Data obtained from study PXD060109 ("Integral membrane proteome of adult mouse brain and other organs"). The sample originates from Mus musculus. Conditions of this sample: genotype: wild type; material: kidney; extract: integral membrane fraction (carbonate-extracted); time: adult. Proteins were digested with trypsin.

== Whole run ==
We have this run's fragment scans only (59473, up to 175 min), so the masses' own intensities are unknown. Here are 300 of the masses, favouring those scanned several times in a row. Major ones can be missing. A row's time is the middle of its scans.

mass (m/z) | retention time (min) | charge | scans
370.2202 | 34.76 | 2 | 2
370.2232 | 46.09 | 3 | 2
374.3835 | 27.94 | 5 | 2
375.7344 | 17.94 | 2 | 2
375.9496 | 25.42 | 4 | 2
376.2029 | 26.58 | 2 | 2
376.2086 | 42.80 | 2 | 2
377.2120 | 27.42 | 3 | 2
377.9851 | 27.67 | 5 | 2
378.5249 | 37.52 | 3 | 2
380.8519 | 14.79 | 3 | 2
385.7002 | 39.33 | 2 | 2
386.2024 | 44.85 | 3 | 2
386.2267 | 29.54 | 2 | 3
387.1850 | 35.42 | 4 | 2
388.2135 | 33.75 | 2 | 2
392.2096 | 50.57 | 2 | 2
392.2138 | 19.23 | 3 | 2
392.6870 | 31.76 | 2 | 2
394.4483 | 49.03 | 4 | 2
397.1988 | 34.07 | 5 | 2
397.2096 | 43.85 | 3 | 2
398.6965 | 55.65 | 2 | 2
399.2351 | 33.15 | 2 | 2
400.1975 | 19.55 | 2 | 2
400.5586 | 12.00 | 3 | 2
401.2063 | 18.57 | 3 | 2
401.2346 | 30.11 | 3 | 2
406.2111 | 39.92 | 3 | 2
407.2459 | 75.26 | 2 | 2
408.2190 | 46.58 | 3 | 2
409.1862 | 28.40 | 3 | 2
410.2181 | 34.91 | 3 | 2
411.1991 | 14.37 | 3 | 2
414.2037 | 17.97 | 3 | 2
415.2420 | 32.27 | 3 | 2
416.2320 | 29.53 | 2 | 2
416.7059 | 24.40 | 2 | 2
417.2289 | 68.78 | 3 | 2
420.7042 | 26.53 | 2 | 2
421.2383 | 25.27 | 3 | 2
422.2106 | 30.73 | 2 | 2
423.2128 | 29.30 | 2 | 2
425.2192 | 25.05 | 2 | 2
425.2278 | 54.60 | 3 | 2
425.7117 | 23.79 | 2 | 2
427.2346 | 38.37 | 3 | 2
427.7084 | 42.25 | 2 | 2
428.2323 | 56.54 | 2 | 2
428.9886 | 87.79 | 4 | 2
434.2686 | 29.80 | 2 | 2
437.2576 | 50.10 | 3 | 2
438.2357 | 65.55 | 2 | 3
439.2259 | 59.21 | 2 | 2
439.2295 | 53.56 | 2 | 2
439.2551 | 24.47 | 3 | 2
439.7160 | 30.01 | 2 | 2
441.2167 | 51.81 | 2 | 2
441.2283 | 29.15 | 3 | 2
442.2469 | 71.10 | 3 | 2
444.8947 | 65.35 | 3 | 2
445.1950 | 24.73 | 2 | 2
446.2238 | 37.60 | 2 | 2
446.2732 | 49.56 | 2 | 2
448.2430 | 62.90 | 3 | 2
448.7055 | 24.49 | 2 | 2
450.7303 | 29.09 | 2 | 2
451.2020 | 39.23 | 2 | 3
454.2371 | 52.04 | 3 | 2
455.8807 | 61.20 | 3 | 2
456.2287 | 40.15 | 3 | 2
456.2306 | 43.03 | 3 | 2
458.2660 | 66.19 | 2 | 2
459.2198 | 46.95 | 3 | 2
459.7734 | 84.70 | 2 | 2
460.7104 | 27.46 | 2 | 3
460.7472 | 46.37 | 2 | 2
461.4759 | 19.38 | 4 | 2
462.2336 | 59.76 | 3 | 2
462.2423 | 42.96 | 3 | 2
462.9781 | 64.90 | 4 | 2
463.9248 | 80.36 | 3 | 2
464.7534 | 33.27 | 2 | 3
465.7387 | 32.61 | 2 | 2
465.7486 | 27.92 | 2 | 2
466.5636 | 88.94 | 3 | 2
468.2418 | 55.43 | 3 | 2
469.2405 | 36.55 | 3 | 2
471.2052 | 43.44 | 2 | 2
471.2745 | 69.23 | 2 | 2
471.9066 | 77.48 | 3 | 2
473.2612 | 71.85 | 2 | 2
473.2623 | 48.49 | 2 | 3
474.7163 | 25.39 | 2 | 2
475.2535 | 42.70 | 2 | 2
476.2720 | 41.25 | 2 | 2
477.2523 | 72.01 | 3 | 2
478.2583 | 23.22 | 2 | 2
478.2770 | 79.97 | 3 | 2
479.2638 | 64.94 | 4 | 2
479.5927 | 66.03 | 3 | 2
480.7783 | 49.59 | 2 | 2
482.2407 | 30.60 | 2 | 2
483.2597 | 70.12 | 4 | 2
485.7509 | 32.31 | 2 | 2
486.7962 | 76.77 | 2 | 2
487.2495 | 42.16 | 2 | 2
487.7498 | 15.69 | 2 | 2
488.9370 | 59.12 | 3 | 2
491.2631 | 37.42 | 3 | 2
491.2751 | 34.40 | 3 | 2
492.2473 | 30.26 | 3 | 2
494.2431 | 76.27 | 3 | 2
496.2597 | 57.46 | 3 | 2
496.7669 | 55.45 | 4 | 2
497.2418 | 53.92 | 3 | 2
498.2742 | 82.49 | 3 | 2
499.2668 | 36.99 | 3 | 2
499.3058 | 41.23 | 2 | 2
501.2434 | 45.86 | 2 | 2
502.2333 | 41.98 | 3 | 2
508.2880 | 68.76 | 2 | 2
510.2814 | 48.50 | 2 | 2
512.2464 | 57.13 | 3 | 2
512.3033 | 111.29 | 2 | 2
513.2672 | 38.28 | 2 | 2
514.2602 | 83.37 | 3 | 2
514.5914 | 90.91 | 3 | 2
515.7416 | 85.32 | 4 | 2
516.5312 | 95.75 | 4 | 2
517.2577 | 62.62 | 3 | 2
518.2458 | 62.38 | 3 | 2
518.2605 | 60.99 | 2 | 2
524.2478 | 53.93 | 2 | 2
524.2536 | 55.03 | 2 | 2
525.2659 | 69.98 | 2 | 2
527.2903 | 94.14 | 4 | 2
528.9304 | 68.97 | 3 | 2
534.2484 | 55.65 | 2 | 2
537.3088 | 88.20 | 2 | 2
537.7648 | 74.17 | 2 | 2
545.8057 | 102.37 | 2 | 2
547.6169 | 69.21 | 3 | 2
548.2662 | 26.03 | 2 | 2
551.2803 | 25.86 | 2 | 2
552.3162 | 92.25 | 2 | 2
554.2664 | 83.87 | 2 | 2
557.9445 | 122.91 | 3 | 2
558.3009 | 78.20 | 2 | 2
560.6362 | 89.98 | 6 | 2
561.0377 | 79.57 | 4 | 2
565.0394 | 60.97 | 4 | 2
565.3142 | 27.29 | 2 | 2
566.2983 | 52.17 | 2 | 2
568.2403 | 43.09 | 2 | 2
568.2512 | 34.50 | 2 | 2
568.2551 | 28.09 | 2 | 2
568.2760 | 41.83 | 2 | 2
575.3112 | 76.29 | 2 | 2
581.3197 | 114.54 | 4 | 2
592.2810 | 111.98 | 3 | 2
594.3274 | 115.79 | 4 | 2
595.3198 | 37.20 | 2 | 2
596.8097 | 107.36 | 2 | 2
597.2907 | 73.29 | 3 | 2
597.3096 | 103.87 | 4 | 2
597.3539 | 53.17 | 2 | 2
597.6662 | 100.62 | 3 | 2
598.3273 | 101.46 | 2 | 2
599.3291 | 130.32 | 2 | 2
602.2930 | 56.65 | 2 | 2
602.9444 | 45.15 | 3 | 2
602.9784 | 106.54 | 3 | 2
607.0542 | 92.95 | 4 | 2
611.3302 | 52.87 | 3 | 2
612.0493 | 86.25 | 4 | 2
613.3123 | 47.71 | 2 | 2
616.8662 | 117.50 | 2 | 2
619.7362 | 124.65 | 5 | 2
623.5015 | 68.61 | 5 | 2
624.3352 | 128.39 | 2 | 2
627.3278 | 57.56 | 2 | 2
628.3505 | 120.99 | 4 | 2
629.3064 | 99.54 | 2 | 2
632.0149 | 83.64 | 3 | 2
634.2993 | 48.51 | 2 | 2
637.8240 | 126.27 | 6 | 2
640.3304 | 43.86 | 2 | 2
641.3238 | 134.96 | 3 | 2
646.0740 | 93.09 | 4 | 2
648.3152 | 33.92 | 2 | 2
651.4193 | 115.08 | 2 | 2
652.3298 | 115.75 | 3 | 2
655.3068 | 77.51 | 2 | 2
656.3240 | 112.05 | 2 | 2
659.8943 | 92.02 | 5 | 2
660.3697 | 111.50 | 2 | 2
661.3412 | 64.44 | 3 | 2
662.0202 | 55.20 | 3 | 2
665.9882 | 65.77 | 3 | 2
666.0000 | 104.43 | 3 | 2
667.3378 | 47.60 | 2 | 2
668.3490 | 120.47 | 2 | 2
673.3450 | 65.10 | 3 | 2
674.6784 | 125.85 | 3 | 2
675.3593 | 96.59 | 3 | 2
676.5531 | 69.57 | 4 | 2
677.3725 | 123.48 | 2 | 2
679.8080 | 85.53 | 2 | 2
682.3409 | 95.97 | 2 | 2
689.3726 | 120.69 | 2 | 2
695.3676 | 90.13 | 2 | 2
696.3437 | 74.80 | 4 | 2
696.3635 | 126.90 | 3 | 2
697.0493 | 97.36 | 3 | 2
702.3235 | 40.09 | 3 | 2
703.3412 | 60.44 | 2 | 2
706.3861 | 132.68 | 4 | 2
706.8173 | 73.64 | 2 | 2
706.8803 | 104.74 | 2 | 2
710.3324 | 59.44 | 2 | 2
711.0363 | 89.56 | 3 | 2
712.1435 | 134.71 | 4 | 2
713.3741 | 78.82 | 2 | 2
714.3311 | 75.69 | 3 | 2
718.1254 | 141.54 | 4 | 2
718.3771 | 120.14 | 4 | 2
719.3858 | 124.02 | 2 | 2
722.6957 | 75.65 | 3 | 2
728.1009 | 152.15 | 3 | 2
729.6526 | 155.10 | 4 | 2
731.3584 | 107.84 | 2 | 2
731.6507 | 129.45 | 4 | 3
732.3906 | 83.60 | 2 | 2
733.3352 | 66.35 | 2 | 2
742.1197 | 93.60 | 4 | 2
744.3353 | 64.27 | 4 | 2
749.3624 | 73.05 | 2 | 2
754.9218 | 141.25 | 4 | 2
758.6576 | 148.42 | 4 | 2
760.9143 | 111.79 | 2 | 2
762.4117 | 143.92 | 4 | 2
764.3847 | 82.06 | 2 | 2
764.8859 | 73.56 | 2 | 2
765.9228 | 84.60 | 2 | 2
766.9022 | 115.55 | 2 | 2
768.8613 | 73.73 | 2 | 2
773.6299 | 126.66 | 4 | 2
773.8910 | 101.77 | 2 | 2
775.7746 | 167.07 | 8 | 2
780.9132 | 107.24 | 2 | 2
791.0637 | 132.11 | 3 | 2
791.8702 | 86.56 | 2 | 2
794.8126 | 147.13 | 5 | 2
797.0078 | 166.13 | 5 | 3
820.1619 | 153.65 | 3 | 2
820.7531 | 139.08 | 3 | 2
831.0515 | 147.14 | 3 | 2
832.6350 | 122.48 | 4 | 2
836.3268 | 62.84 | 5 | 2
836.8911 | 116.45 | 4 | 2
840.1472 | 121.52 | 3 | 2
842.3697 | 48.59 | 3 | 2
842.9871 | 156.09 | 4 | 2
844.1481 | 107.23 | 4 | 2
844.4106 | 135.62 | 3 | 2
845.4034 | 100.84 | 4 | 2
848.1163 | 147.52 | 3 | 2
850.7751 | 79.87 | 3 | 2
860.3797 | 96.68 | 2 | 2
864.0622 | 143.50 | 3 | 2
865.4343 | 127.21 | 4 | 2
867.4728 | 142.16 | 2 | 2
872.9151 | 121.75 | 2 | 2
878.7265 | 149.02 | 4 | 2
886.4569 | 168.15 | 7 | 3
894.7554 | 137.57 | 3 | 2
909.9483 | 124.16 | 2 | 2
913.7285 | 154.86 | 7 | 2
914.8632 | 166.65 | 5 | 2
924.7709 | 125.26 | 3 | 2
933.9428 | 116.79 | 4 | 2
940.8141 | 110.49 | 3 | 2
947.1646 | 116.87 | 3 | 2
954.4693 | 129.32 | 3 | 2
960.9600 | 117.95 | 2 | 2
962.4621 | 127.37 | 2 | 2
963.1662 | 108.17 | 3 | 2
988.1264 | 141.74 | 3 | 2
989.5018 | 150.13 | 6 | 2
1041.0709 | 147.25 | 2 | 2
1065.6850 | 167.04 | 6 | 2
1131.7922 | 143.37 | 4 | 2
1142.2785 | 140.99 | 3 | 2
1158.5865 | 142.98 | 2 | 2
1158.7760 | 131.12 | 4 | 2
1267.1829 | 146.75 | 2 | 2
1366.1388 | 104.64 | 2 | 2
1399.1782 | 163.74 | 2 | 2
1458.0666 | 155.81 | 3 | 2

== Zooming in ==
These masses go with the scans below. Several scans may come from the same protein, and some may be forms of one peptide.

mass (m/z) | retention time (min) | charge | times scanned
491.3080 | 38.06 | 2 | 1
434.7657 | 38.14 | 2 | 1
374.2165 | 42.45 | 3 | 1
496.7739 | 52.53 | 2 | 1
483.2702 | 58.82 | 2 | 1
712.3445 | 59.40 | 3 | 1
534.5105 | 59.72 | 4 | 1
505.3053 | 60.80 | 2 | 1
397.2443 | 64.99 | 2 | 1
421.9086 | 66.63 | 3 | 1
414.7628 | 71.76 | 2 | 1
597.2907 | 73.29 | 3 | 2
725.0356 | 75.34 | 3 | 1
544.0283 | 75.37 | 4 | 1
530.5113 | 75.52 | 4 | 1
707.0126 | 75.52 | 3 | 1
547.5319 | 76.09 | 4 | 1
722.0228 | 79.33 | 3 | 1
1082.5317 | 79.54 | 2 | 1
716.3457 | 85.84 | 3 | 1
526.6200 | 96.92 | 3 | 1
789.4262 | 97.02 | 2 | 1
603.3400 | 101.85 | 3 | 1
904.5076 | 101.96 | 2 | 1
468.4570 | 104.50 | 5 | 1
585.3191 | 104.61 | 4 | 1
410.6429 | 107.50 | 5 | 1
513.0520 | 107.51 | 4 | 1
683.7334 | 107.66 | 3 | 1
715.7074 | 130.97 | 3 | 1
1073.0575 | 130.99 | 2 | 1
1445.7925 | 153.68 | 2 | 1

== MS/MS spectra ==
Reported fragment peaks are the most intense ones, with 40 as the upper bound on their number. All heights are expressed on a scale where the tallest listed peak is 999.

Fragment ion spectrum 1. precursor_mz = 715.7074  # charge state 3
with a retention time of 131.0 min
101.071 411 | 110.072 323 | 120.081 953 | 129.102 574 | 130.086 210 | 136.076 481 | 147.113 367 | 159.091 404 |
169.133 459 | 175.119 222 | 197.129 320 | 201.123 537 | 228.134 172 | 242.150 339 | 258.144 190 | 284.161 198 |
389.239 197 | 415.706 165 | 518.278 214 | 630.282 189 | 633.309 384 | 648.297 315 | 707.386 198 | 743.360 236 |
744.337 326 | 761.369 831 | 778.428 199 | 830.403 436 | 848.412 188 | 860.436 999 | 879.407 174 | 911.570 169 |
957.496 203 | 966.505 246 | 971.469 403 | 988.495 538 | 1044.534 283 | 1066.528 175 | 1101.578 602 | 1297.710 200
Peak labels: 860.436 is y7; 120.081 is imm. F; 1101.578 is y9; 129.102 is y1-18; 988.495 is y8; 201.123 is b2; 169.133 is internal-PV-28; 830.403 is b8-18; 101.071 is imm. Q; 971.469 is y8-17; 633.309 is y5; 147.113 is y1; 242.150 is internal-LQ; 744.337 is y6-17; 197.129 is internal-PV; 648.297 is b6; 1044.534 is b10; 518.278 is y4; 130.086 is y1-17; 1297.710 is y11; 284.161 is internal-SPV; 389.239 is y3; 258.144 is y2-18; 630.282 is b6-18; 848.412 is b8; 228.134 is internal-QV
Peptide call: ISQGFDISPVLQVQDELEK
Confidence: 99%
Runners-up: none close

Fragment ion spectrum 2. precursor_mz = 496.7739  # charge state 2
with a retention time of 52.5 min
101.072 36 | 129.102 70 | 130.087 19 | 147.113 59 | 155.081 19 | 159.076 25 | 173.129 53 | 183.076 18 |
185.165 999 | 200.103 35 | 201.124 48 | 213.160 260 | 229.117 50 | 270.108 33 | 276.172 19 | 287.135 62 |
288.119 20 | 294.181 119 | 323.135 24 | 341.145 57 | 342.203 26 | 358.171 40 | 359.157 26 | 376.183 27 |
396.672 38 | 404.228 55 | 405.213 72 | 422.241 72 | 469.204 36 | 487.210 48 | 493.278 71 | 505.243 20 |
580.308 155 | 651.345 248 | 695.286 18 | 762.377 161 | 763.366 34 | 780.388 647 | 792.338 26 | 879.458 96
Peak labels: 185.165 is a2; 780.388 is y7; 213.160 is b2; 651.345 is y6; 762.377 is y7-18; 580.308 is y5; 294.181 is y2; 879.458 is y8; 405.213 is y3-17; 422.241 is y3; 493.278 is y4; 129.102 is y1-18; 287.135 is internal-SAQ; 147.113 is y1; 404.228 is y3-18; 229.117 is internal-VE; 201.124 is internal-VE-28; 358.171 is internal-ASAQ; 101.072 is imm. Q; 200.103 is internal-AQ; 763.366 is y7-17; 270.108 is internal-EAS-18; 359.157 is internal-EASA; 342.203 is b3; 159.076 is internal-AS; 288.119 is internal-EAS; 130.087 is y1-17; 276.172 is y2-18
Peptide call: LVEASAQFK
Confidence: 99%
Runners-up: none close

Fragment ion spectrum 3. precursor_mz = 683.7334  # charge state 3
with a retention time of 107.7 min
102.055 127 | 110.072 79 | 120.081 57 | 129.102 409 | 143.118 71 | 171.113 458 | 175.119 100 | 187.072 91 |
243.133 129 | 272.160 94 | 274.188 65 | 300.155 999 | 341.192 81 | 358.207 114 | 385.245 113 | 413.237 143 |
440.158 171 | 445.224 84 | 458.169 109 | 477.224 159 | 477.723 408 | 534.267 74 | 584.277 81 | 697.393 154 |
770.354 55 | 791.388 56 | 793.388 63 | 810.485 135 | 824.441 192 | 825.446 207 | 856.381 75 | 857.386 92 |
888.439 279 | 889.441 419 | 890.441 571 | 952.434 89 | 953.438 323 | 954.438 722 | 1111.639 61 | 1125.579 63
Peak labels: 129.102 is y1-18; 825.446 is b7; 413.237 is b7^2; 358.207 is y3; 110.072 is imm. H; 1111.639 is y10; 120.081 is imm. F
Peptide call: IKFADIHIIGDINIKPNK
Confidence: 60%
Runners-up: none close

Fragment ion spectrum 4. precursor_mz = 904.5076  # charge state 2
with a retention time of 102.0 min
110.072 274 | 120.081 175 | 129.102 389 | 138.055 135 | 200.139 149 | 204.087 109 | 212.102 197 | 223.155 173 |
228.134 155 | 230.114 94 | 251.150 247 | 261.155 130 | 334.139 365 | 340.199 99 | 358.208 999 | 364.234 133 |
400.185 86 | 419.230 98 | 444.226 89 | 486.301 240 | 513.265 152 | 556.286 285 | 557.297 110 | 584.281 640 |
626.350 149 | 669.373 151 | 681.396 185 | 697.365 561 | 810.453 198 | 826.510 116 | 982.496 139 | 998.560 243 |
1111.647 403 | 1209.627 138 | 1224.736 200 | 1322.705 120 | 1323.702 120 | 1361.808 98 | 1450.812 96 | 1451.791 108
Peak labels: 358.208 is y3; 584.281 is b5; 697.365 is b6; 1111.647 is y10; 129.102 is y1-18; 334.139 is b3; 556.286 is a5; 110.072 is imm. H; 251.150 is internal-IH; 998.560 is y9; 486.301 is y4; 1224.736 is y11; 810.453 is b7; 212.102 is internal-PN; 681.396 is y12^2; 120.081 is imm. F; 223.155 is internal-IH-28; 228.134 is internal-IN; 669.373 is a6; 200.139 is internal-IN-28; 982.496 is b9; 1209.627 is b11; 364.234 is internal-IHI; 261.155 is y2; 1323.702 is b12 13C; 1322.705 is b12; 826.510 is y7; 340.199 is y3-18; 1450.812 is b13; 400.185 is internal-GDIN
Peptide call: FADIHIIGDINIKPNK
Confidence: 99%
Runners-up: none close

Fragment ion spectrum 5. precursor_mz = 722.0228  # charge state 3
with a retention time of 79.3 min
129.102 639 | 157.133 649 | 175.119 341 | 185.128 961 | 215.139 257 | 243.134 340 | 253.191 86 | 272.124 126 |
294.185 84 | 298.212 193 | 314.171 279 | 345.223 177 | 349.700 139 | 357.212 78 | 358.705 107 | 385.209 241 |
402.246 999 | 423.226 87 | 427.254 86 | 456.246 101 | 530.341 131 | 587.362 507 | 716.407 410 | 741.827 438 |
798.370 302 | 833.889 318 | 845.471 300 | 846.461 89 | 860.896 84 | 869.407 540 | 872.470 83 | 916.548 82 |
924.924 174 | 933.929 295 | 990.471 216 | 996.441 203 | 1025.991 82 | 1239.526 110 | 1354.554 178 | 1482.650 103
Peak labels: 402.246 is y4; 185.128 is b2; 157.133 is a2; 869.407 is y16^2; 587.362 is y6; 741.827 is y13^2; 716.407 is y7; 175.119 is y1; 243.134 is internal-LE; 833.889 is y15^2; 798.370 is y14^2; 933.929 is y17^2; 314.171 is internal-ALE; 215.139 is internal-LE-28; 385.209 is internal-ALEA; 990.471 is y18^2; 996.441 is y9; 298.212 is b3; 1354.554 is y12; 345.223 is y3; 924.924 is y17-18^2; 349.700 is y7-18^2; 530.341 is y5; 272.124 is internal-EAA; 1239.526 is y11; 358.705 is y7^2; 1482.650 is y13; 423.226 is y8^2; 427.254 is b4; 294.185 is y6^2; 860.896 is y16-17^2; 1025.991 is y19^2; 357.212 is internal-IKD
Peptide call: LALEAAIKDNEC[+47.9847]EEGKGGIR
Confidence: 90%
Runners-up: none close

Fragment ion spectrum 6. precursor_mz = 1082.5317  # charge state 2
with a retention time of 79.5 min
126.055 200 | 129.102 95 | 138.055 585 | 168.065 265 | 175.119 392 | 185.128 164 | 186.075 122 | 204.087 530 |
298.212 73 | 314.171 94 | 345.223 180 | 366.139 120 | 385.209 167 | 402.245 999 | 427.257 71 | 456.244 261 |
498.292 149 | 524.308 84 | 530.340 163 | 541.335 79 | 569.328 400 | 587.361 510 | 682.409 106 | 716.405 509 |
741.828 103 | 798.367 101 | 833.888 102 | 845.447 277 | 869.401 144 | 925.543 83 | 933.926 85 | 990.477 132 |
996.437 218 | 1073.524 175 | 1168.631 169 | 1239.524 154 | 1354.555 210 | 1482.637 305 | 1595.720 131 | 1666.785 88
Same neutral mass as scan 5, in a different charge state and at about the same time. Recurring here: that scan's y12, y13, y13^2, y14^2, y15^2, y16^2, y17^2 and y18^2.
Peak labels: 402.245 is y4; 587.361 is y6; 716.405 is y7; 569.328 is b6; 175.119 is y1; 1482.637 is y13; 845.447 is y8; 996.437 is y9; 1354.555 is y12; 345.223 is y3; 1073.524 is precursor-18^2; 1168.631 is b11; 385.209 is internal-ALEA; 185.128 is b2; 530.340 is y5; 1239.524 is y11; 498.292 is b5; 869.401 is y16^2; 990.477 is y18^2; 1595.720 is y14; 682.409 is b7; 741.828 is y13^2; 833.888 is y15^2; 798.367 is y14^2; 314.171 is internal-ALE; 1666.785 is y15; 933.926 is y17^2; 925.543 is b9; 541.335 is a6; 298.212 is b3; 427.257 is b4
Peptide call: LALEAAIKDNEC[+47.9847]EEGKGGIR
Confidence: 90%
Runners-up: none close

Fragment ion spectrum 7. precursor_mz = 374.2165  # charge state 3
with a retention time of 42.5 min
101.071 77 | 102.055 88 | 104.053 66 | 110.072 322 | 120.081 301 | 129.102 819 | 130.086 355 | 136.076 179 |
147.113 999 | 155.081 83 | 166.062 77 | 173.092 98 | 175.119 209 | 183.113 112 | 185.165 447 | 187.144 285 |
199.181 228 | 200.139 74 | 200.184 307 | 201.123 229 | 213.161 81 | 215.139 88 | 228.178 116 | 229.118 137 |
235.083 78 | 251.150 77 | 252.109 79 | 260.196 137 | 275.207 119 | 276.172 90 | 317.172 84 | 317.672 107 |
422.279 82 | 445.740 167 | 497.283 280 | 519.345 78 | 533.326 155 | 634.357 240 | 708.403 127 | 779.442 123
Against scan 2, the neutral mass is about 128.09 Da heavier. Shared peaks include that scan's b2 and y1. Shifted by that mass: scan 2's y2 to 422.279 (y3 here), y5 to 708.403 (y6 here), y6 to 779.442 (y7 here).
Peak labels: 147.113 is y1; 129.102 is y1-18; 185.165 is a2; 130.086 is y1-17; 120.081 is imm. F; 445.740 is y8-18^2; 708.403 is y6; 779.442 is y7; 275.207 is y2; 102.055 is imm. E; 422.279 is y3; 213.161 is b2; 101.071 is imm. Q
Peptide call: LVEASAQFKK
Confidence: 99%
Runners-up: none close

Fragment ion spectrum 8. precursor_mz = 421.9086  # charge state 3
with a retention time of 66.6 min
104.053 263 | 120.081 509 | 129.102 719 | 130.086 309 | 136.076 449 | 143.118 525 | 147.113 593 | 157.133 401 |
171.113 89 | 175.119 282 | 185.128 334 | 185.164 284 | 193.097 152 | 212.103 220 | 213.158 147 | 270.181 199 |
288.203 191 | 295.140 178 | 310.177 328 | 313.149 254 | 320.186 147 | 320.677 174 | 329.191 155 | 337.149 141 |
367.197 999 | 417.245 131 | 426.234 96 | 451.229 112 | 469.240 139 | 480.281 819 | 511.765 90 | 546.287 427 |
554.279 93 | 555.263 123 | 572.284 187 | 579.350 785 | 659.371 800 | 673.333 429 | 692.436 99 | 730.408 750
Peak labels: 367.197 is y3; 480.281 is y4; 579.350 is y5; 129.102 is y1-18; 147.113 is y1; 136.076 is imm. Y; 310.177 is y2; 130.086 is y1-17; 104.053 is imm. M; 313.149 is internal-PNT; 270.181 is internal-VIG; 572.284 is b5; 295.140 is internal-PNT-18; 555.263 is b5-17; 692.436 is y6; 426.234 is internal-PNTL; 554.279 is b5-18
Peptide call: MKPNTLVIGYK
Confidence: 99%
Runners-up: none close

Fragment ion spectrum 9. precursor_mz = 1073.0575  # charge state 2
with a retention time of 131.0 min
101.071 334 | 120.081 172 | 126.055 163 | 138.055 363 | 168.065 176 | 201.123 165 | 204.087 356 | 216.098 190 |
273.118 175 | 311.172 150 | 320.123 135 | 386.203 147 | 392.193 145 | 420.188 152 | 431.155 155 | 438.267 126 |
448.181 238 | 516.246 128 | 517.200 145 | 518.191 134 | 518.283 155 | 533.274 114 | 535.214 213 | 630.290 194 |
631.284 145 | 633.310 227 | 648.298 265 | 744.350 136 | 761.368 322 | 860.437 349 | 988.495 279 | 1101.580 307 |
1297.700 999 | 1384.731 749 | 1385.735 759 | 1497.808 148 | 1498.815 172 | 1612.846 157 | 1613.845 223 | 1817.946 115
Same neutral mass as scan 1, in a different charge state and at about the same time. Shared peaks include scan 1's b2, b6, y4, y5, y7, y8, y9 and y11.
Peak labels: 1297.700 is y11; 860.437 is y7; 101.071 is imm. Q; 1101.580 is y9; 988.495 is y8; 648.298 is b6; 448.181 is internal-QGFD; 633.310 is y5; 1613.845 is y14 13C; 630.290 is b6-18; 216.098 is internal-SQ; 273.118 is internal-SQG; 1498.815 is y13 13C; 120.081 is imm. F; 201.123 is b2; 1612.846 is y14; 518.283 is y4; 420.188 is internal-SQGF; 311.172 is b3-18; 1497.808 is y13; 386.203 is b4; 744.350 is b7-17; 320.123 is internal-GFD; 516.246 is b5-17; 533.274 is b5
Peptide call: ISQGFDISPVLQVQDELEK
Confidence: 99%
Runners-up: none close

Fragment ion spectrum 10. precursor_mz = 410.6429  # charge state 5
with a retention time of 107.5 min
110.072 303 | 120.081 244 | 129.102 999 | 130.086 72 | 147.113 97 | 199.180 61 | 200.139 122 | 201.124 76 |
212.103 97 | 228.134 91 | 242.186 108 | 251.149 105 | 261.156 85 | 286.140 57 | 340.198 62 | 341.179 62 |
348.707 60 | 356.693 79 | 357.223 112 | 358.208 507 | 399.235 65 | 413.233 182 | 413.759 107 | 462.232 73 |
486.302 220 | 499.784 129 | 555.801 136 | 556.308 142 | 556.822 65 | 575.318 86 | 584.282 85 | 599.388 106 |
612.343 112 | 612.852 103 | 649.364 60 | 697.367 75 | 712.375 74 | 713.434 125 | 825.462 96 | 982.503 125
Relative to scan 4, the neutral mass is about 241.18 Da heavier. Shared peaks include scan 4's y2, y3 and y4. Shifted by that mass: scan 4's b3 to 575.318 (b5 here), b5 to 825.462 (b7 here).
Peak labels: 129.102 is y1-18; 358.208 is y3; 110.072 is imm. H; 120.081 is imm. F; 486.302 is y4; 413.233 is b7^2; 499.784 is y9^2; 713.434 is y6; 200.139 is internal-IN-28; 357.223 is y6^2; 612.343 is b11^2; 242.186 is b2; 413.759 is y7^2; 599.388 is y5; 251.149 is internal-IH; 147.113 is y1; 212.103 is internal-PN; 825.462 is b7; 228.134 is internal-IN; 575.318 is b5; 261.156 is y2; 462.232 is internal-KFAD; 130.086 is y1-17; 341.179 is y3-17; 340.198 is y3-18; 348.707 is y6-17^2; 286.140 is internal-IGD
Peptide call: IKFADIHIIGDINIKPNK
Confidence: 98%
Runners-up: none close

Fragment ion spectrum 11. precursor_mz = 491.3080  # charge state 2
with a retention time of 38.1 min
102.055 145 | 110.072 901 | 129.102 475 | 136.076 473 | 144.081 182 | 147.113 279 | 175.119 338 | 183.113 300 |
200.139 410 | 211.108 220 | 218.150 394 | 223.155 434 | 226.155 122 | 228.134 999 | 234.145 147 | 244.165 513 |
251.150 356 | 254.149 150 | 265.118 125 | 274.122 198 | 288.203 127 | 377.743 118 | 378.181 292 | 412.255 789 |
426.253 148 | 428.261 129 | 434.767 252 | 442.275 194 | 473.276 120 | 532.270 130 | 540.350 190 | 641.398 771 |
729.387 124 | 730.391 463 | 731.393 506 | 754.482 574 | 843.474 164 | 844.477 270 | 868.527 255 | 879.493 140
Peak labels: 228.134 is b2; 412.255 is y4; 641.398 is y6; 754.482 is y7; 244.165 is y2; 129.102 is y1-18; 200.139 is a2; 147.113 is y1; 868.527 is y8; 434.767 is y8^2; 211.108 is b2-17; 540.350 is y5; 426.253 is y8-17^2; 226.155 is y2-18; 377.743 is y7^2
Peptide call: LNITKPAPK
Confidence: 99%
Runners-up: none close

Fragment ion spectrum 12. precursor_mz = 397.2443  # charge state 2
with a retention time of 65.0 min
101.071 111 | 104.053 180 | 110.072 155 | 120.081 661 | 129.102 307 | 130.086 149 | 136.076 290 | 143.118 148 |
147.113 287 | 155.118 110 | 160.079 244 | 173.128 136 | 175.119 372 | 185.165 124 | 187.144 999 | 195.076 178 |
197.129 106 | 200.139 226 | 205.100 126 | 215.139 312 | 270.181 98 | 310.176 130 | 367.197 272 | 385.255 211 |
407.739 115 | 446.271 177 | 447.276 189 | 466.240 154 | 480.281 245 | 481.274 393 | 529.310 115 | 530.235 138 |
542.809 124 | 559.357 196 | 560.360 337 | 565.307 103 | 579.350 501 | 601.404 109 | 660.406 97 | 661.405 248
Against scan 8, this peptide measures about 470.23 Da lighter. Shared peaks include scan 8's y1, y2, y3, y4 and y5.
Peak labels: 187.144 is a2; 579.350 is y5; 215.139 is b2; 129.102 is y1-18; 136.076 is imm. Y; 147.113 is y1; 367.197 is y3; 480.281 is y4; 130.086 is y1-17; 310.176 is y2; 197.129 is b2-18; 270.181 is internal-VIG
Peptide call: TLVIGYK
Confidence: 99%
Runners-up: none close

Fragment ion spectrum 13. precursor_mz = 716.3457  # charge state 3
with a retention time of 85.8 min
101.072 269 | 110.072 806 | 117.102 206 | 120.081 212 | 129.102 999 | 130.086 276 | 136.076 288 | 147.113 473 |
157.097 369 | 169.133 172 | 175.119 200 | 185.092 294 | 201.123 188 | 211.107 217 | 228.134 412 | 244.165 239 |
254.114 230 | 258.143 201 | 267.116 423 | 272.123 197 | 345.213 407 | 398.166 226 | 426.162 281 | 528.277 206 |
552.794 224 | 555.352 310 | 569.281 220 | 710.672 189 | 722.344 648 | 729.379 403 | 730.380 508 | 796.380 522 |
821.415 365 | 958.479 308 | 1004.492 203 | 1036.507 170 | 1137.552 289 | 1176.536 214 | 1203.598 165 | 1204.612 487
Peak labels: 129.102 is a1; 110.072 is imm. H; 722.344 is y6; 796.380 is y14^2; 147.113 is y1; 228.134 is internal-NI; 157.097 is b1; 821.415 is y7; 958.479 is y8; 426.162 is b4-17; 130.086 is y1-17; 101.072 is imm. Q; 254.114 is b2-18; 1176.536 is y10; 120.081 is imm. F; 258.143 is y2-17; 272.123 is b2; 710.672 is precursor-17^3; 201.123 is internal-IS
Peptide call: [+27.9949]-KDGNISSIQSMHVGEFNQK
Confidence: 25%
Runners-up: K[+27.9949]DGNISSIQSMHVGEFNQK [15%]
Localization is not certain.

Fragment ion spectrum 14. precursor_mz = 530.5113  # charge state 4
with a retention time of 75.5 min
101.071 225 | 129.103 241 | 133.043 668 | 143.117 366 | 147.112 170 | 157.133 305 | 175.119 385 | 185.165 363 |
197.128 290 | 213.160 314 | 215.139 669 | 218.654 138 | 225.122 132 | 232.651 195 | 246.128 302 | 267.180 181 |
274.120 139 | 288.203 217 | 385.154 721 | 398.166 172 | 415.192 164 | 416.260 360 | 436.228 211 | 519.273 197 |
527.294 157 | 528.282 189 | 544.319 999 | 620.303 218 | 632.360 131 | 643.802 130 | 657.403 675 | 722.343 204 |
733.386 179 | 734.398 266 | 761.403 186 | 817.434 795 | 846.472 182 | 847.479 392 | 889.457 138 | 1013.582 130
Peak labels: 129.103 is y1-18; 101.071 is imm. Q; 722.343 is y6; 528.282 is b5; 398.166 is b4-17; 147.112 is y1; 415.192 is b4; 643.802 is y11-18^2
Peptide call: KDGNISSIQSMHVGEFNQK
Confidence: 60%
Runners-up: none close

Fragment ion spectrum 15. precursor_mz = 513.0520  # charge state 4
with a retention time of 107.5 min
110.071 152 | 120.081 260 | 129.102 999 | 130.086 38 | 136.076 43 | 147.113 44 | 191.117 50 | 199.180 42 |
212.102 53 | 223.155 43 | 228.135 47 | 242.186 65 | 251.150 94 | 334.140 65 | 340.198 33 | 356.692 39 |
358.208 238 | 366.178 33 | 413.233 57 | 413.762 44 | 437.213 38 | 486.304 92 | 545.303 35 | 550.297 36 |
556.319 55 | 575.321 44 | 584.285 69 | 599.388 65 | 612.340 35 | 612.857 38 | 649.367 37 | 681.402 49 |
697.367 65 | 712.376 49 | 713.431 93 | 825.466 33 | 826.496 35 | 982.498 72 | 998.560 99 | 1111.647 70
Same neutral mass as scan 10, in a different charge state and at about the same time. The peaks in common include that scan's b7^2, b11^2, y1, y3, y4, y5, y6 and y7^2.
Peak labels: 129.102 is y1-18; 120.081 is imm. F; 358.208 is y3; 110.071 is imm. H; 998.560 is y9; 251.150 is internal-IH; 713.431 is y6; 486.304 is y4; 1111.647 is y10; 334.140 is internal-FAD; 242.186 is b2; 599.388 is y5; 413.233 is b7^2; 556.319 is y10^2; 212.102 is internal-PN; 681.402 is y12^2; 228.135 is internal-IN; 413.762 is y7^2; 147.113 is y1; 575.321 is b5; 223.155 is internal-IH-28; 437.213 is internal-ADIH; 130.086 is y1-17; 612.340 is b11^2; 366.178 is internal-DIH; 825.466 is b7; 340.198 is y3-18
Peptide call: IKFADIHIIGDINIKPNK
Confidence: 99%
Runners-up: none close

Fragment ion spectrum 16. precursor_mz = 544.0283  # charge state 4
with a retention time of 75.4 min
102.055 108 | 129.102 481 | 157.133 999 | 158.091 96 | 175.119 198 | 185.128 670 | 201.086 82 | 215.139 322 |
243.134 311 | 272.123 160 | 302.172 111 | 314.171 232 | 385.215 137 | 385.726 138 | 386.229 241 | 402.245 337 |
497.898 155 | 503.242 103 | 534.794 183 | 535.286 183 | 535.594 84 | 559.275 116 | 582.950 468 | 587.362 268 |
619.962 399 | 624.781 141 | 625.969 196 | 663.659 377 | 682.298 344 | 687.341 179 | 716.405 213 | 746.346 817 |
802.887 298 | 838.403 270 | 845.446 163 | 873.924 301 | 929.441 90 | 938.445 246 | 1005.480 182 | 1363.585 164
Relative to scan 6, the neutral mass is about 9.04 Da heavier. Shared peaks include that scan's b2, y1, y4, y6, y7 and y8. Shifted by that mass, divided by the ion's charge: scan 6's y9 to 1005.480, y12 to 1363.585, y13^2 to 746.346, y14^2 to 802.887, y15^2 to 838.403.
Peak labels: 157.133 is a2; 746.346 is y13^2; 185.128 is b2; 582.950 is y16^3; 663.659 is y18^3; 682.298 is y12^2; 402.245 is y4; 215.139 is internal-LE-28; 243.134 is internal-LE; 873.924 is y16^2; 802.887 is y14^2; 838.403 is y15^2; 587.362 is y6; 938.445 is y17^2; 314.171 is internal-ALE; 716.405 is y7; 175.119 is y1; 625.969 is y17^3; 1005.480 is y9; 687.341 is y19^3; 1363.585 is y12; 845.446 is y8; 272.123 is internal-EAA; 497.898 is y13^3; 624.781 is y11^2; 385.215 is y4-17; 559.275 is y15^3; 102.055 is imm. E; 503.242 is y9^2; 158.091 is y1-17; 929.441 is y17-18^2; 535.594 is y14^3; 201.086 is internal-EA
Peptide call: LALEAAIKDNEC[+57.0215]EEGKGGIR
Confidence: 99%
Runners-up: none close

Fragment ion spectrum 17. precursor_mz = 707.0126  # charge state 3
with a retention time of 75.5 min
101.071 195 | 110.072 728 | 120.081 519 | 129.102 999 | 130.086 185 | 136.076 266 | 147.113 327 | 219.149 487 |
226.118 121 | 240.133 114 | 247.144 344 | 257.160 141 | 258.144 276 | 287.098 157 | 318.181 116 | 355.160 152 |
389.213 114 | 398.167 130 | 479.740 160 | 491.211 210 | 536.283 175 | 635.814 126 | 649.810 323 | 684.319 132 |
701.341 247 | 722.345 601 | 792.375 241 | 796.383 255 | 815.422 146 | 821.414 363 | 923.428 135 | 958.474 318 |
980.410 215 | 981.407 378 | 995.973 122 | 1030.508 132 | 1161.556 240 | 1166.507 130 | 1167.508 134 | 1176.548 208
Peak labels: 129.102 is y1-18; 110.072 is imm. H; 722.345 is y6; 120.081 is imm. F; 821.414 is y7; 147.113 is y1; 649.810 is b12^2; 958.474 is y8; 258.144 is y2-17; 796.383 is y14^2; 701.341 is precursor-17^3; 792.375 is b15^2; 1161.556 is b11; 1176.548 is y10; 101.071 is imm. Q; 130.086 is y1-17; 536.283 is y4; 479.740 is y8^2; 287.098 is internal-DGN; 815.422 is b8; 257.160 is y2-18; 1030.508 is b10; 398.167 is b4-17; 995.973 is y18^2; 226.118 is b2-18; 389.213 is y3
Peptide call: KDGNISSIQSMHVGEFNQK
Confidence: 99%
Runners-up: none close

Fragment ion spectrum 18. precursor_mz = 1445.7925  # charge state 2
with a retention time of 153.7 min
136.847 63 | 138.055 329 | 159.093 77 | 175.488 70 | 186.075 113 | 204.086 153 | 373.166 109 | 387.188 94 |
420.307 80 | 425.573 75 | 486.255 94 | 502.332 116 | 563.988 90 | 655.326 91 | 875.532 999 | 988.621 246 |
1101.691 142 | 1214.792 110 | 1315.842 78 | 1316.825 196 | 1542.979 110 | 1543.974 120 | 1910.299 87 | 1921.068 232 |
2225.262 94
Peak labels: 875.532 is y7; 988.621 is y8; 1101.691 is y9; 1543.974 is y14 13C; 502.332 is y4; 1542.979 is y14; 1214.792 is y10; 373.166 is internal-WW; 486.255 is b5; 387.188 is b4; 1315.842 is y11; 159.093 is imm. W
Peptide call: GTIDVWWLFDDGGLTLLIPYILTLR
Confidence: 90%
Runners-up: none close

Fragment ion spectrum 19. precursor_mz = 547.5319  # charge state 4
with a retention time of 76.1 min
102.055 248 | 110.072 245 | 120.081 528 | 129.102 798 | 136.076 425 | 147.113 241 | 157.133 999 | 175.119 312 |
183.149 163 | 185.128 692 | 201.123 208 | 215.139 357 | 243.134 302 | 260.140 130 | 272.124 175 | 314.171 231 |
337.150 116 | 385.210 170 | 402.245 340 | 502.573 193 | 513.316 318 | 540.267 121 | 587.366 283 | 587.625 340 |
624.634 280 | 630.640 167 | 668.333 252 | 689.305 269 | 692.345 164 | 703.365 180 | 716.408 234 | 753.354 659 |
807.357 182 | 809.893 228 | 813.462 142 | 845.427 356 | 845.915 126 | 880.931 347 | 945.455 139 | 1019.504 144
Compared with scan 16, the neutral mass is about 14.01 Da heavier. Shared peaks include scan 16's b2, y1, y4, y6 and y7. Shifted by that mass, divided by the ion's charge: scan 16's y9 to 1019.504, y12^2 to 689.305, y13^2 to 753.354, y13^3 to 502.573, y14^2 to 809.893.
Peak labels: 157.133 is a2; 185.128 is b2; 753.354 is y13^2; 215.139 is internal-LE-28; 845.427 is y15^2; 880.931 is y16^2; 402.245 is y4; 587.625 is y16^3; 513.316 is y5-17; 175.119 is y1; 243.134 is internal-LE; 587.366 is y6; 689.305 is y12^2; 668.333 is y18^3; 102.055 is imm. E; 716.408 is y7; 314.171 is internal-ALE; 809.893 is y14^2; 502.573 is y13^3; 272.124 is internal-EAA; 385.210 is internal-ALEA; 630.640 is y17^3; 1019.504 is y9; 945.455 is y17^2; 540.267 is y14^3
Peptide call: LALEAAIKDNEC[+57.0215]E[+14.0157]EGKGGIR
Confidence: 60%
Runners-up: LALEAAIKDNE[+14.0157]C[+57.0215]EEGKGGIR [10%]; LALEAAIKD[+14.0157]NEC[+57.0215]EEGKGGIR [10%]
Localization is not certain.

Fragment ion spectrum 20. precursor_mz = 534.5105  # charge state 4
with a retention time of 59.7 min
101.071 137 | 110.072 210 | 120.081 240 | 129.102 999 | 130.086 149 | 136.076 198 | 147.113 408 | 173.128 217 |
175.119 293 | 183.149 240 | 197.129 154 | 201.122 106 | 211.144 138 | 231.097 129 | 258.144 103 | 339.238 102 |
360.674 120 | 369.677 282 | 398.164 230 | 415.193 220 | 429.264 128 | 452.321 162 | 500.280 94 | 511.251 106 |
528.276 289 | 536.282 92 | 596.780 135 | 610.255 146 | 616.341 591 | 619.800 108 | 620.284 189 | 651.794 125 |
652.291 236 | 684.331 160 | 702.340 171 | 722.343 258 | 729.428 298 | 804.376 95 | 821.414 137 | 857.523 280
Relative to scan 17, the neutral mass is about 16.00 Da heavier. Shared peaks include that scan's y1, y4, y6 and y7. Shifted by that mass, divided by the ion's charge: scan 17's y14^2 to 804.376.
Peak labels: 129.102 is y1-18; 147.113 is y1; 528.276 is b5; 722.343 is y6; 120.081 is imm. F; 652.291 is y11-17^2; 398.164 is b4-17; 415.193 is b4; 110.072 is imm. H; 702.340 is b7; 684.331 is b7-18; 130.086 is y1-17; 101.071 is imm. Q; 821.414 is y7; 651.794 is y11-18^2; 511.251 is b5-17; 258.144 is y2-17; 804.376 is y14^2; 500.280 is a5; 536.282 is y4
Peptide call: KDGNISSIQSM[+15.9949]HVGEFNQK
Confidence: 90%
Runners-up: none close

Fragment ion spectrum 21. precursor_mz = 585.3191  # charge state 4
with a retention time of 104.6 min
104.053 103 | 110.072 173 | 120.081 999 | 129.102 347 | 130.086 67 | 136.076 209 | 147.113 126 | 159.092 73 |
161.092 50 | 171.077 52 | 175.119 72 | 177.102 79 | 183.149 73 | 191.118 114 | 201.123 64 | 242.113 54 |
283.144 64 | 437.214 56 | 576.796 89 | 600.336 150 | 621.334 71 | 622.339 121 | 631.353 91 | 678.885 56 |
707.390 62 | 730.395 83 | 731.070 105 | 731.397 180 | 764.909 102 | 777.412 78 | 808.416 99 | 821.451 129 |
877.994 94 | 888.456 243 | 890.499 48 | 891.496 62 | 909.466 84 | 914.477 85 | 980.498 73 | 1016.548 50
Peak labels: 120.081 is imm. F; 129.102 is y1-18; 888.456 is y7; 731.397 is b19^3; 110.072 is imm. H; 821.451 is y14^2; 147.113 is y1; 622.339 is y10^2; 191.118 is a2; 731.070 is y19^3; 764.909 is y13^2; 877.994 is y15^2; 631.353 is y16^3; 159.092 is imm. W; 130.086 is y1-17; 707.390 is y18^3; 437.214 is internal-ADIH; 678.885 is y11^2; 1016.548 is y8
Peptide call: FADIHIIGDINIKPNKESWK
Confidence: 99%
Runners-up: none close

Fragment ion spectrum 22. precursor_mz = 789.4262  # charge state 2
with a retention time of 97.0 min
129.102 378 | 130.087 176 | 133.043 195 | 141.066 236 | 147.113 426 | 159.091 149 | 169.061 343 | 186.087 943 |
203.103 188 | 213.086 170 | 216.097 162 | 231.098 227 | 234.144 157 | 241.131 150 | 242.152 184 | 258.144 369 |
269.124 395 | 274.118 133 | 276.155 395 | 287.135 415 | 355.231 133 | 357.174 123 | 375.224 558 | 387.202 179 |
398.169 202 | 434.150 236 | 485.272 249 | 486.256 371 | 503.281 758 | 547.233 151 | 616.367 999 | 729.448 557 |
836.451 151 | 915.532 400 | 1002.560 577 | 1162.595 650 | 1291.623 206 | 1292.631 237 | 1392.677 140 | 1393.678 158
Peak labels: 147.113 is y1; 129.102 is y1-18; 130.087 is y1-17; 234.144 is y2; 836.451 is y8
Peptide call: IEEEKISMASLLSK
Confidence: 60%
Runners-up: none close
Further peaks fit a co-eluting peptide: ANTEC[+57.0215]SWIIQVEK/2 at m/z 789.38, with 186.087 is b2; 276.155 is y2; 287.135 is b3; 375.224 is y3; 503.281 is y4; 616.367 is y5; 729.448 is y6; 915.532 is y7; 1002.560 is y8; 1162.595 is y9; 1392.677 is y11

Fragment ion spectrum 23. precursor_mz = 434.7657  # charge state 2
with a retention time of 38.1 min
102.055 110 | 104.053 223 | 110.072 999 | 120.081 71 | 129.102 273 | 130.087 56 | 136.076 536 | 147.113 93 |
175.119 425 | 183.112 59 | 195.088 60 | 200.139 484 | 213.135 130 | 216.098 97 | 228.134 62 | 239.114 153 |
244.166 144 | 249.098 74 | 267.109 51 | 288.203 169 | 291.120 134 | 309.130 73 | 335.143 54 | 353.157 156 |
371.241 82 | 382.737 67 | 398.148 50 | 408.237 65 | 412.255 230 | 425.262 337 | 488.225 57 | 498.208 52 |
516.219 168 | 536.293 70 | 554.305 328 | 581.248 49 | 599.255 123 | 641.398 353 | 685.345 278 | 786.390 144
Relative to scan 11, this peptide measures about 113.08 Da lighter. Shared peaks include that scan's y1, y2, y4 and y6.
Peak labels: 200.139 is a2; 641.398 is y6; 129.102 is y1-18; 412.255 is y4; 244.166 is y2; 147.113 is y1; 228.134 is b2; 130.087 is y1-17
Peptide call: NITKPAPK
Confidence: 98%
Runners-up: none close

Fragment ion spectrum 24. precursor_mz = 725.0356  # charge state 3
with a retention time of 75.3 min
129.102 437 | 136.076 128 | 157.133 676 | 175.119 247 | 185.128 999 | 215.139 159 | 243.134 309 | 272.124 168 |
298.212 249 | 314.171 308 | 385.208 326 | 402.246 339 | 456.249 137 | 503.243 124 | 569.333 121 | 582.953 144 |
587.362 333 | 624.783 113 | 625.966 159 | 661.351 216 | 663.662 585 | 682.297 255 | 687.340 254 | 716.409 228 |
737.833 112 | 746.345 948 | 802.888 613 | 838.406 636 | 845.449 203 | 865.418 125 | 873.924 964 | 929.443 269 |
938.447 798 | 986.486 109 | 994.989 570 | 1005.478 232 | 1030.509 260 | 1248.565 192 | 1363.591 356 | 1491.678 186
The same neutral mass as scan 16, at another charge and at about the same time. Recurring here: that scan's y13^2, y14^2, y15^2, y16^2, y17^2, y17^3, y18^3 and y19^3.
Peak labels: 185.128 is b2; 873.924 is y16^2; 746.345 is y13^2; 938.447 is y17^2; 157.133 is a2; 838.406 is y15^2; 802.888 is y14^2; 663.662 is y18^3; 994.989 is y18^2; 1363.591 is y12; 402.246 is y4; 587.362 is y6; 385.208 is internal-ALEA; 243.134 is internal-LE; 314.171 is internal-ALE; 929.443 is y17-18^2; 1030.509 is y19^2; 682.297 is y12^2; 687.340 is y19^3; 298.212 is b3; 175.119 is y1; 1005.478 is y9; 716.409 is y7; 845.449 is y8; 1248.565 is y11; 1491.678 is y13; 272.124 is internal-EAA; 215.139 is internal-LE-28; 625.966 is y17^3; 865.418 is y16-17^2; 503.243 is y9^2; 569.333 is b6; 624.783 is y11^2; 737.833 is y13-17^2
Peptide call: LALEAAIKDNEC[+57.0215]EEGKGGIR
Confidence: 99%
Runners-up: none close

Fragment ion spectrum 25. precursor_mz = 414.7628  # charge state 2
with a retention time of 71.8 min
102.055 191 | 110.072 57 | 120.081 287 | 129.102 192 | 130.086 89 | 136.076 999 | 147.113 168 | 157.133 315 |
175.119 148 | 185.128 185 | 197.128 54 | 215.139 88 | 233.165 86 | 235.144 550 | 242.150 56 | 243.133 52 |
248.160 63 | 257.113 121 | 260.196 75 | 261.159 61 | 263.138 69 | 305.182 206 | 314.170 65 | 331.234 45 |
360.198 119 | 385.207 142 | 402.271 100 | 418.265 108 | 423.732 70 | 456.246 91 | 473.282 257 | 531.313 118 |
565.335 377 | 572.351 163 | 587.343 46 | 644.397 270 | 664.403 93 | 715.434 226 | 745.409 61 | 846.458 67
Peak labels: 157.133 is a2; 644.397 is y6; 715.434 is y7; 129.102 is y1-18; 102.055 is imm. E; 185.128 is b2; 147.113 is y1; 385.207 is internal-ALEA; 531.313 is y5; 402.271 is y4; 664.403 is b7-18; 130.086 is y1-17; 260.196 is y2; 314.170 is internal-ALE; 331.234 is y3
Peptide call: LALEAAIK
Confidence: 99%
Runners-up: none close

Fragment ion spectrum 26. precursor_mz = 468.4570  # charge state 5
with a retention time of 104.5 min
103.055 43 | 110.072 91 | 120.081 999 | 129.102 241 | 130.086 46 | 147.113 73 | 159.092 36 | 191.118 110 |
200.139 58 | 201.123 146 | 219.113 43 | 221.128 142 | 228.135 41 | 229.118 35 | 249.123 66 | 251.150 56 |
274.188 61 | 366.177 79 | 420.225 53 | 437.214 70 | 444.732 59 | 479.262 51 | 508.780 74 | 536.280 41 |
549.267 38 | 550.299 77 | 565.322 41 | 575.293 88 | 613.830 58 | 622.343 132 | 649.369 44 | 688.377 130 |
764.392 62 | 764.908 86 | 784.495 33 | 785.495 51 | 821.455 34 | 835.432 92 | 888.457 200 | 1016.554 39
The same neutral mass as scan 21, in a different charge state and at about the same time. The peaks in common include that scan's y1, y7, y8, y10^2, y13^2 and y14^2.
Peak labels: 120.081 is imm. F; 129.102 is y1-18; 888.457 is y7; 201.123 is internal-DI-28; 622.343 is y10^2; 191.118 is a2; 110.072 is imm. H; 764.908 is y13^2; 366.177 is internal-DIH; 508.780 is y8^2; 147.113 is y1; 437.214 is internal-ADIH; 444.732 is y7^2; 613.830 is y10-17^2; 200.139 is internal-IN-28; 251.150 is internal-IH; 420.225 is y3; 479.262 is internal-DIHI; 130.086 is y1-17; 219.113 is b2; 565.322 is y9^2; 228.135 is internal-IN; 1016.554 is y8; 549.267 is y4; 159.092 is imm. W; 229.118 is internal-DI; 821.455 is y14^2
Peptide call: FADIHIIGDINIKPNKESWK
Confidence: 99%
Runners-up: none close

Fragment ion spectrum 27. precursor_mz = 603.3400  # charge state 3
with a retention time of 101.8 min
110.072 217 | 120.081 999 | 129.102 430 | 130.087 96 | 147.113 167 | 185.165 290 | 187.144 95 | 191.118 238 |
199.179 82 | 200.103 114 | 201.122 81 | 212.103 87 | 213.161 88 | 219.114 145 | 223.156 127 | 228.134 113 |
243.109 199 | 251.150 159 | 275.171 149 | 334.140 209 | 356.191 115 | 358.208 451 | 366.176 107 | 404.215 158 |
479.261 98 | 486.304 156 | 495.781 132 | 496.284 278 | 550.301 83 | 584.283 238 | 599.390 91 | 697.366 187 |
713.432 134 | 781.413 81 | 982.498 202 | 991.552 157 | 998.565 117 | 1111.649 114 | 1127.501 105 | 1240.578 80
The same neutral mass as scan 4, in a different charge state and at about the same time. Recurring here: that scan's b3, b5, b6, b9, y3, y4, y9 and y10.
Peak labels: 120.081 is imm. F; 358.208 is y3; 129.102 is y1-18; 191.118 is a2; 584.283 is b5; 110.072 is imm. H; 334.140 is b3; 982.498 is b9; 697.366 is b6; 147.113 is y1; 251.150 is internal-IH; 486.304 is y4; 219.114 is b2; 713.432 is y6; 223.156 is internal-IH-28; 998.565 is y9; 1111.649 is y10; 228.134 is internal-IN; 366.176 is internal-DIH; 479.261 is internal-DIHI; 130.087 is y1-17; 599.390 is y5; 212.103 is internal-PN
Peptide call: FADIHIIGDINIKPNK
Confidence: 99%
Runners-up: none close

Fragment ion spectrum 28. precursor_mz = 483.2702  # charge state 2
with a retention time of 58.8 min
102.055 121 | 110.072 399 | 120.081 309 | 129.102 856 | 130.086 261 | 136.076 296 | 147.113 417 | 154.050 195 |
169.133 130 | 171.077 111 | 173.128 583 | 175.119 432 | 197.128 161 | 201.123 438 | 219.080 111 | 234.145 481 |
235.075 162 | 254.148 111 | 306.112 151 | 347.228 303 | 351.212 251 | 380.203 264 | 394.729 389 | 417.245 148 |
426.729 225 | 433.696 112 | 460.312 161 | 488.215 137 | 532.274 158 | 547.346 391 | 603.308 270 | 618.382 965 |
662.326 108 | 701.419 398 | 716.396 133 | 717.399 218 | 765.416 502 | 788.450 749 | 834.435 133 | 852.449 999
Peak labels: 852.449 is y8; 618.382 is y6; 129.102 is y1-18; 788.450 is y8-64; 173.128 is a2; 765.416 is y7; 234.145 is y2; 201.123 is b2; 147.113 is y1; 701.419 is y7-64; 547.346 is y5; 394.729 is y8-64^2; 347.228 is y3; 130.086 is y1-17; 426.729 is y8^2; 235.075 is internal-SM[+15.9949]; 460.312 is y4; 306.112 is internal-SM[+15.9949]A; 488.215 is b5-18; 834.435 is y8-18; 219.080 is internal-M[+15.9949]A
Peptide call: ISM[+15.9949]ASLLSK
Confidence: 99%
Runners-up: none close
Further peaks fit a co-eluting peptide: M[+15.9949]TLADIER/2 at m/z 482.74, with 175.119 is y1; 417.245 is y3; 532.274 is y4; 603.308 is y5; 716.396 is y6

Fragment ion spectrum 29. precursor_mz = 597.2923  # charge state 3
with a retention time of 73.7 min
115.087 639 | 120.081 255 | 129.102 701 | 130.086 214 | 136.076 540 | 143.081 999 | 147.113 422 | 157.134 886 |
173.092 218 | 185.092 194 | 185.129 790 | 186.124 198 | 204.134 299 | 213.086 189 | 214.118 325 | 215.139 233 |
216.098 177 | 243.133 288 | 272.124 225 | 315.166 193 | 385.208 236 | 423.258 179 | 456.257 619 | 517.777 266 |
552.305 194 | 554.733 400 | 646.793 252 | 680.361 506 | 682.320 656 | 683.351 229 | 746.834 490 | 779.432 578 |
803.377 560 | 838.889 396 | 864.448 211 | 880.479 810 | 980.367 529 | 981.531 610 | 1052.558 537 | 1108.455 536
Against scan 16, the neutral mass is about 383.23 Da lighter. The peaks in common include that scan's b2. Moved by the same mass, divided by the ion's charge: scan 16's y6 to 204.134 (y2 here), y12 to 980.367 (y8 here), y13^2 to 554.733 (y9^2 here), y15^2 to 646.793 (y11^2 here), y17^2 to 746.834 (y13^2 here).
Peak labels: 157.134 is a2; 185.129 is b2; 129.102 is y1-18; 803.377 is y14^2; 1108.455 is y9; 980.367 is y8; 746.834 is y13^2; 147.113 is y1; 554.733 is y9^2; 838.889 is y15^2; 204.134 is y2; 646.793 is y11^2; 385.208 is internal-ALEA; 272.124 is internal-EAA; 130.086 is y1-17; 186.124 is y2-18; 315.166 is y3-18
Peptide call: LALEAAIKDNEC[+57.0215]EEGK
Confidence: 99%
Runners-up: none close
Further peaks fit a co-eluting peptide: AAATTVQEYLK/2 at m/z 597.82, with 143.081 is b2; 214.118 is b3; 423.258 is y3; 552.305 is y4; 680.361 is y5; 779.432 is y6; 880.479 is y7; 981.531 is y8; 1052.558 is y9

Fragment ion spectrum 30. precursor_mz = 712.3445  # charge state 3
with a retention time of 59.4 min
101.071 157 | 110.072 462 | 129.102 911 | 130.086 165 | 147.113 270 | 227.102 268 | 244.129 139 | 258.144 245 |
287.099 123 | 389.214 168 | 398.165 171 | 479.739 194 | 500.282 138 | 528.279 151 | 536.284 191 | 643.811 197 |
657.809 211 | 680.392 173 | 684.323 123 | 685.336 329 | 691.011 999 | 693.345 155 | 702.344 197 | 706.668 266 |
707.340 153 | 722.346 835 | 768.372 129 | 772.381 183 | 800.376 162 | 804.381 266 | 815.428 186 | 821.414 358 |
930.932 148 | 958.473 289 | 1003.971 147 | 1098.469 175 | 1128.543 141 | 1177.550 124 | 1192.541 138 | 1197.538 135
Same neutral mass as scan 20, in a different charge state and at about the same time. Shared peaks include scan 20's b5, b7, y1, y4, y6, y7 and y14^2.
Peak labels: 691.011 is precursor-64^3; 129.102 is y1-18; 722.346 is y6; 110.072 is imm. H; 821.414 is y7; 958.473 is y8; 147.113 is y1; 227.102 is b2-17; 804.381 is y14^2; 706.668 is precursor-17^3; 258.144 is y2-17; 657.809 is b12^2; 702.344 is b7; 479.739 is y8^2; 536.284 is y4; 815.428 is b8; 772.381 is y14-64^2; 398.165 is b4-17; 389.214 is y3; 130.086 is y1-17; 800.376 is b15^2; 101.071 is imm. Q; 707.340 is b13^2; 528.279 is b5; 930.932 is b17^2; 1003.971 is y18^2; 1128.543 is y10-64; 244.129 is b2; 500.282 is a5; 1192.541 is y10; 1177.550 is b11; 287.099 is internal-DGN
Peptide call: KDGNISSIQSM[+15.9949]HVGEFNQK
Confidence: 99%
Runners-up: none close

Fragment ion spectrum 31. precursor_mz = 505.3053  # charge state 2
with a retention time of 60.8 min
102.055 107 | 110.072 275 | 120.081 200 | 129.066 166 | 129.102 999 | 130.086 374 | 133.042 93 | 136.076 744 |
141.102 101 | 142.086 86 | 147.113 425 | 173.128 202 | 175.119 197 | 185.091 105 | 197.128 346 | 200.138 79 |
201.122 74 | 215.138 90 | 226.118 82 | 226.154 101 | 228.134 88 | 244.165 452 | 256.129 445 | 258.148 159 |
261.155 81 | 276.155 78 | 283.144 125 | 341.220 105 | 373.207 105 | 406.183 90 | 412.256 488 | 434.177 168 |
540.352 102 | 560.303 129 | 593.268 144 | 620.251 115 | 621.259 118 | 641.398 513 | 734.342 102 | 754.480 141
Against scan 11, the neutral mass is about 27.99 Da heavier. Shared peaks include that scan's y1, y2, y4, y5, y6 and y7. Moved by the same mass: that scan's b2 to 256.129.
Peak labels: 129.102 is y1-18; 641.398 is y6; 412.256 is y4; 244.165 is y2; 256.129 is b2; 147.113 is y1; 130.086 is y1-17; 754.480 is y7; 341.220 is a3; 540.352 is y5; 226.154 is y2-18; 228.134 is a2; 142.086 is b1
Peptide call: [+27.9949]-LNITKPAPK
Confidence: 90%
Runners-up: none close

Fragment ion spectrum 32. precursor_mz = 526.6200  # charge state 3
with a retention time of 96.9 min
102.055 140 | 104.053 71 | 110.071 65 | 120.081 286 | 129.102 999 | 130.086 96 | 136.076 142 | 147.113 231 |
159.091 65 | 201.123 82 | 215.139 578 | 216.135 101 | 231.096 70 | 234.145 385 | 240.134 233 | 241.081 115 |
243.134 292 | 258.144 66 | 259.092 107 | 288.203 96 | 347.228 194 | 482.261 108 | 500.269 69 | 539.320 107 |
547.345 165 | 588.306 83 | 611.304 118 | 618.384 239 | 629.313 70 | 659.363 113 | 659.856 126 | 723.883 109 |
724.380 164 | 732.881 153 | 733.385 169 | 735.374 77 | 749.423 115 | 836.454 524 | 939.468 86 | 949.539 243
Compared with scan 28, the neutral mass is about 612.31 Da heavier. Shared peaks include that scan's y1, y2, y3, y5 and y6. Moved by the same mass, divided by the ion's charge: scan 28's y8^2 to 732.881 (y13^2 here).
Peak labels: 129.102 is y1-18; 215.139 is a2; 836.454 is y8; 234.145 is y2; 243.134 is b2; 949.539 is y9; 618.384 is y6; 240.134 is internal-EK-18; 147.113 is y1; 347.228 is y3; 733.385 is y13^2 13C; 547.345 is y5; 724.380 is b6-18; 732.881 is y13^2; 102.055 is imm. E; 659.856 is y12-17^2; 611.304 is b5-18; 749.423 is y7; 241.081 is internal-EE-18; 659.363 is y12-18^2; 723.883 is y13-18^2; 259.092 is internal-EE; 539.320 is y10^2; 216.135 is y2-18; 130.086 is y1-17; 201.123 is internal-IS; 104.053 is imm. M; 231.096 is internal-EE-28; 629.313 is b5; 500.269 is internal-EEKI; 258.144 is internal-EK
Peptide call: IEEEKISMASLLSK
Confidence: 99%
Runners-up: none close

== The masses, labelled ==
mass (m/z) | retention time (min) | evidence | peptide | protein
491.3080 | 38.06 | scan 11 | LNITKPAPK | Slc12a1
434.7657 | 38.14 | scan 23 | NITKPAPK | Slc12a1
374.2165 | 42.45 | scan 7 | LVEASAQFKK | Slc12a1
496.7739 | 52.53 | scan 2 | LVEASAQFK | Slc12a1
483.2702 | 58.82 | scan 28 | ISM[+15.9949]ASLLSK | Slc12a1
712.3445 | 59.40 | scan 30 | KDGNISSIQSM[+15.9949]HVGEFNQK | Slc12a1
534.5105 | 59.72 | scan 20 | KDGNISSIQSM[+15.9949]HVGEFNQK | Slc12a1
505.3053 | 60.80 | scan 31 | [+27.9949]-LNITKPAPK | Slc12a1
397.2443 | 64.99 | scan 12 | TLVIGYK | Slc12a1
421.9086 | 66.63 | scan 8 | MKPNTLVIGYK | Slc12a1
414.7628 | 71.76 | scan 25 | LALEAAIK | Slc12a1
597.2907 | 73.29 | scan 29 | LALEAAIKDNEC[+57.0215]EEGK | Slc12a1
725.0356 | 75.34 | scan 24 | LALEAAIKDNEC[+57.0215]EEGKGGIR | Slc12a1
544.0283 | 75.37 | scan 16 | LALEAAIKDNEC[+57.0215]EEGKGGIR | Slc12a1
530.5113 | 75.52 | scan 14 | KDGNISSIQSMHVGEFNQK (uncertain) | Slc12a1, if the peptide is right
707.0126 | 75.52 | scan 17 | KDGNISSIQSMHVGEFNQK | Slc12a1
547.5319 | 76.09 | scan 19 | LALEAAIKDNEC[+57.0215]E[+14.0157]EGKGGIR (site uncertain) | Slc12a1
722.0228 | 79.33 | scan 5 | LALEAAIKDNEC[+47.9847]EEGKGGIR | Slc12a1
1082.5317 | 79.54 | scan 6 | LALEAAIKDNEC[+47.9847]EEGKGGIR | Slc12a1
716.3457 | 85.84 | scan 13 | [+27.9949]-KDGNISSIQSMHVGEFNQK (only a guess) | Slc12a1, if the peptide is right
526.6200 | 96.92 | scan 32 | IEEEKISMASLLSK | Slc12a1
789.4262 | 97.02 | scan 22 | IEEEKISMASLLSK (uncertain) | Slc12a1, if the peptide is right
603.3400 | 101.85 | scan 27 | FADIHIIGDINIKPNK | Slc12a1
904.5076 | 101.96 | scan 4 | FADIHIIGDINIKPNK | Slc12a1
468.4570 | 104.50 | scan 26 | FADIHIIGDINIKPNKESWK | Slc12a1
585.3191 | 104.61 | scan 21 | FADIHIIGDINIKPNKESWK | Slc12a1
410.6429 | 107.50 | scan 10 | IKFADIHIIGDINIKPNK | Slc12a1
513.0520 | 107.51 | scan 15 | IKFADIHIIGDINIKPNK | Slc12a1
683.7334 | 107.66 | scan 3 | IKFADIHIIGDINIKPNK (uncertain) | Slc12a1, if the peptide is right
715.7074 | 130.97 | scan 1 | ISQGFDISPVLQVQDELEK | Slc12a1
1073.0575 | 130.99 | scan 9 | ISQGFDISPVLQVQDELEK | Slc12a1
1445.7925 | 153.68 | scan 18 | GTIDVWWLFDDGGLTLLIPYILTLR | Slc12a1

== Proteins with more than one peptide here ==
- Scans 1, 2, 4, 5, 6, 7, 8, 9, 10, 11, 12, 15, 16, 17, 18, 19, 20, 21, 23, 24, 25, 26, 27, 28, 29, 30, 31 and 32: 17 peptides of Solute carrier family 12 member 1 (Slc12a1, P55014). These scans cover residues 768-778, 811-829, 835-854, 863-900, 905-929, 948-961 and 964-985 of its 1095 residues. Scans 3, 13, 14 and 22 may belong here too.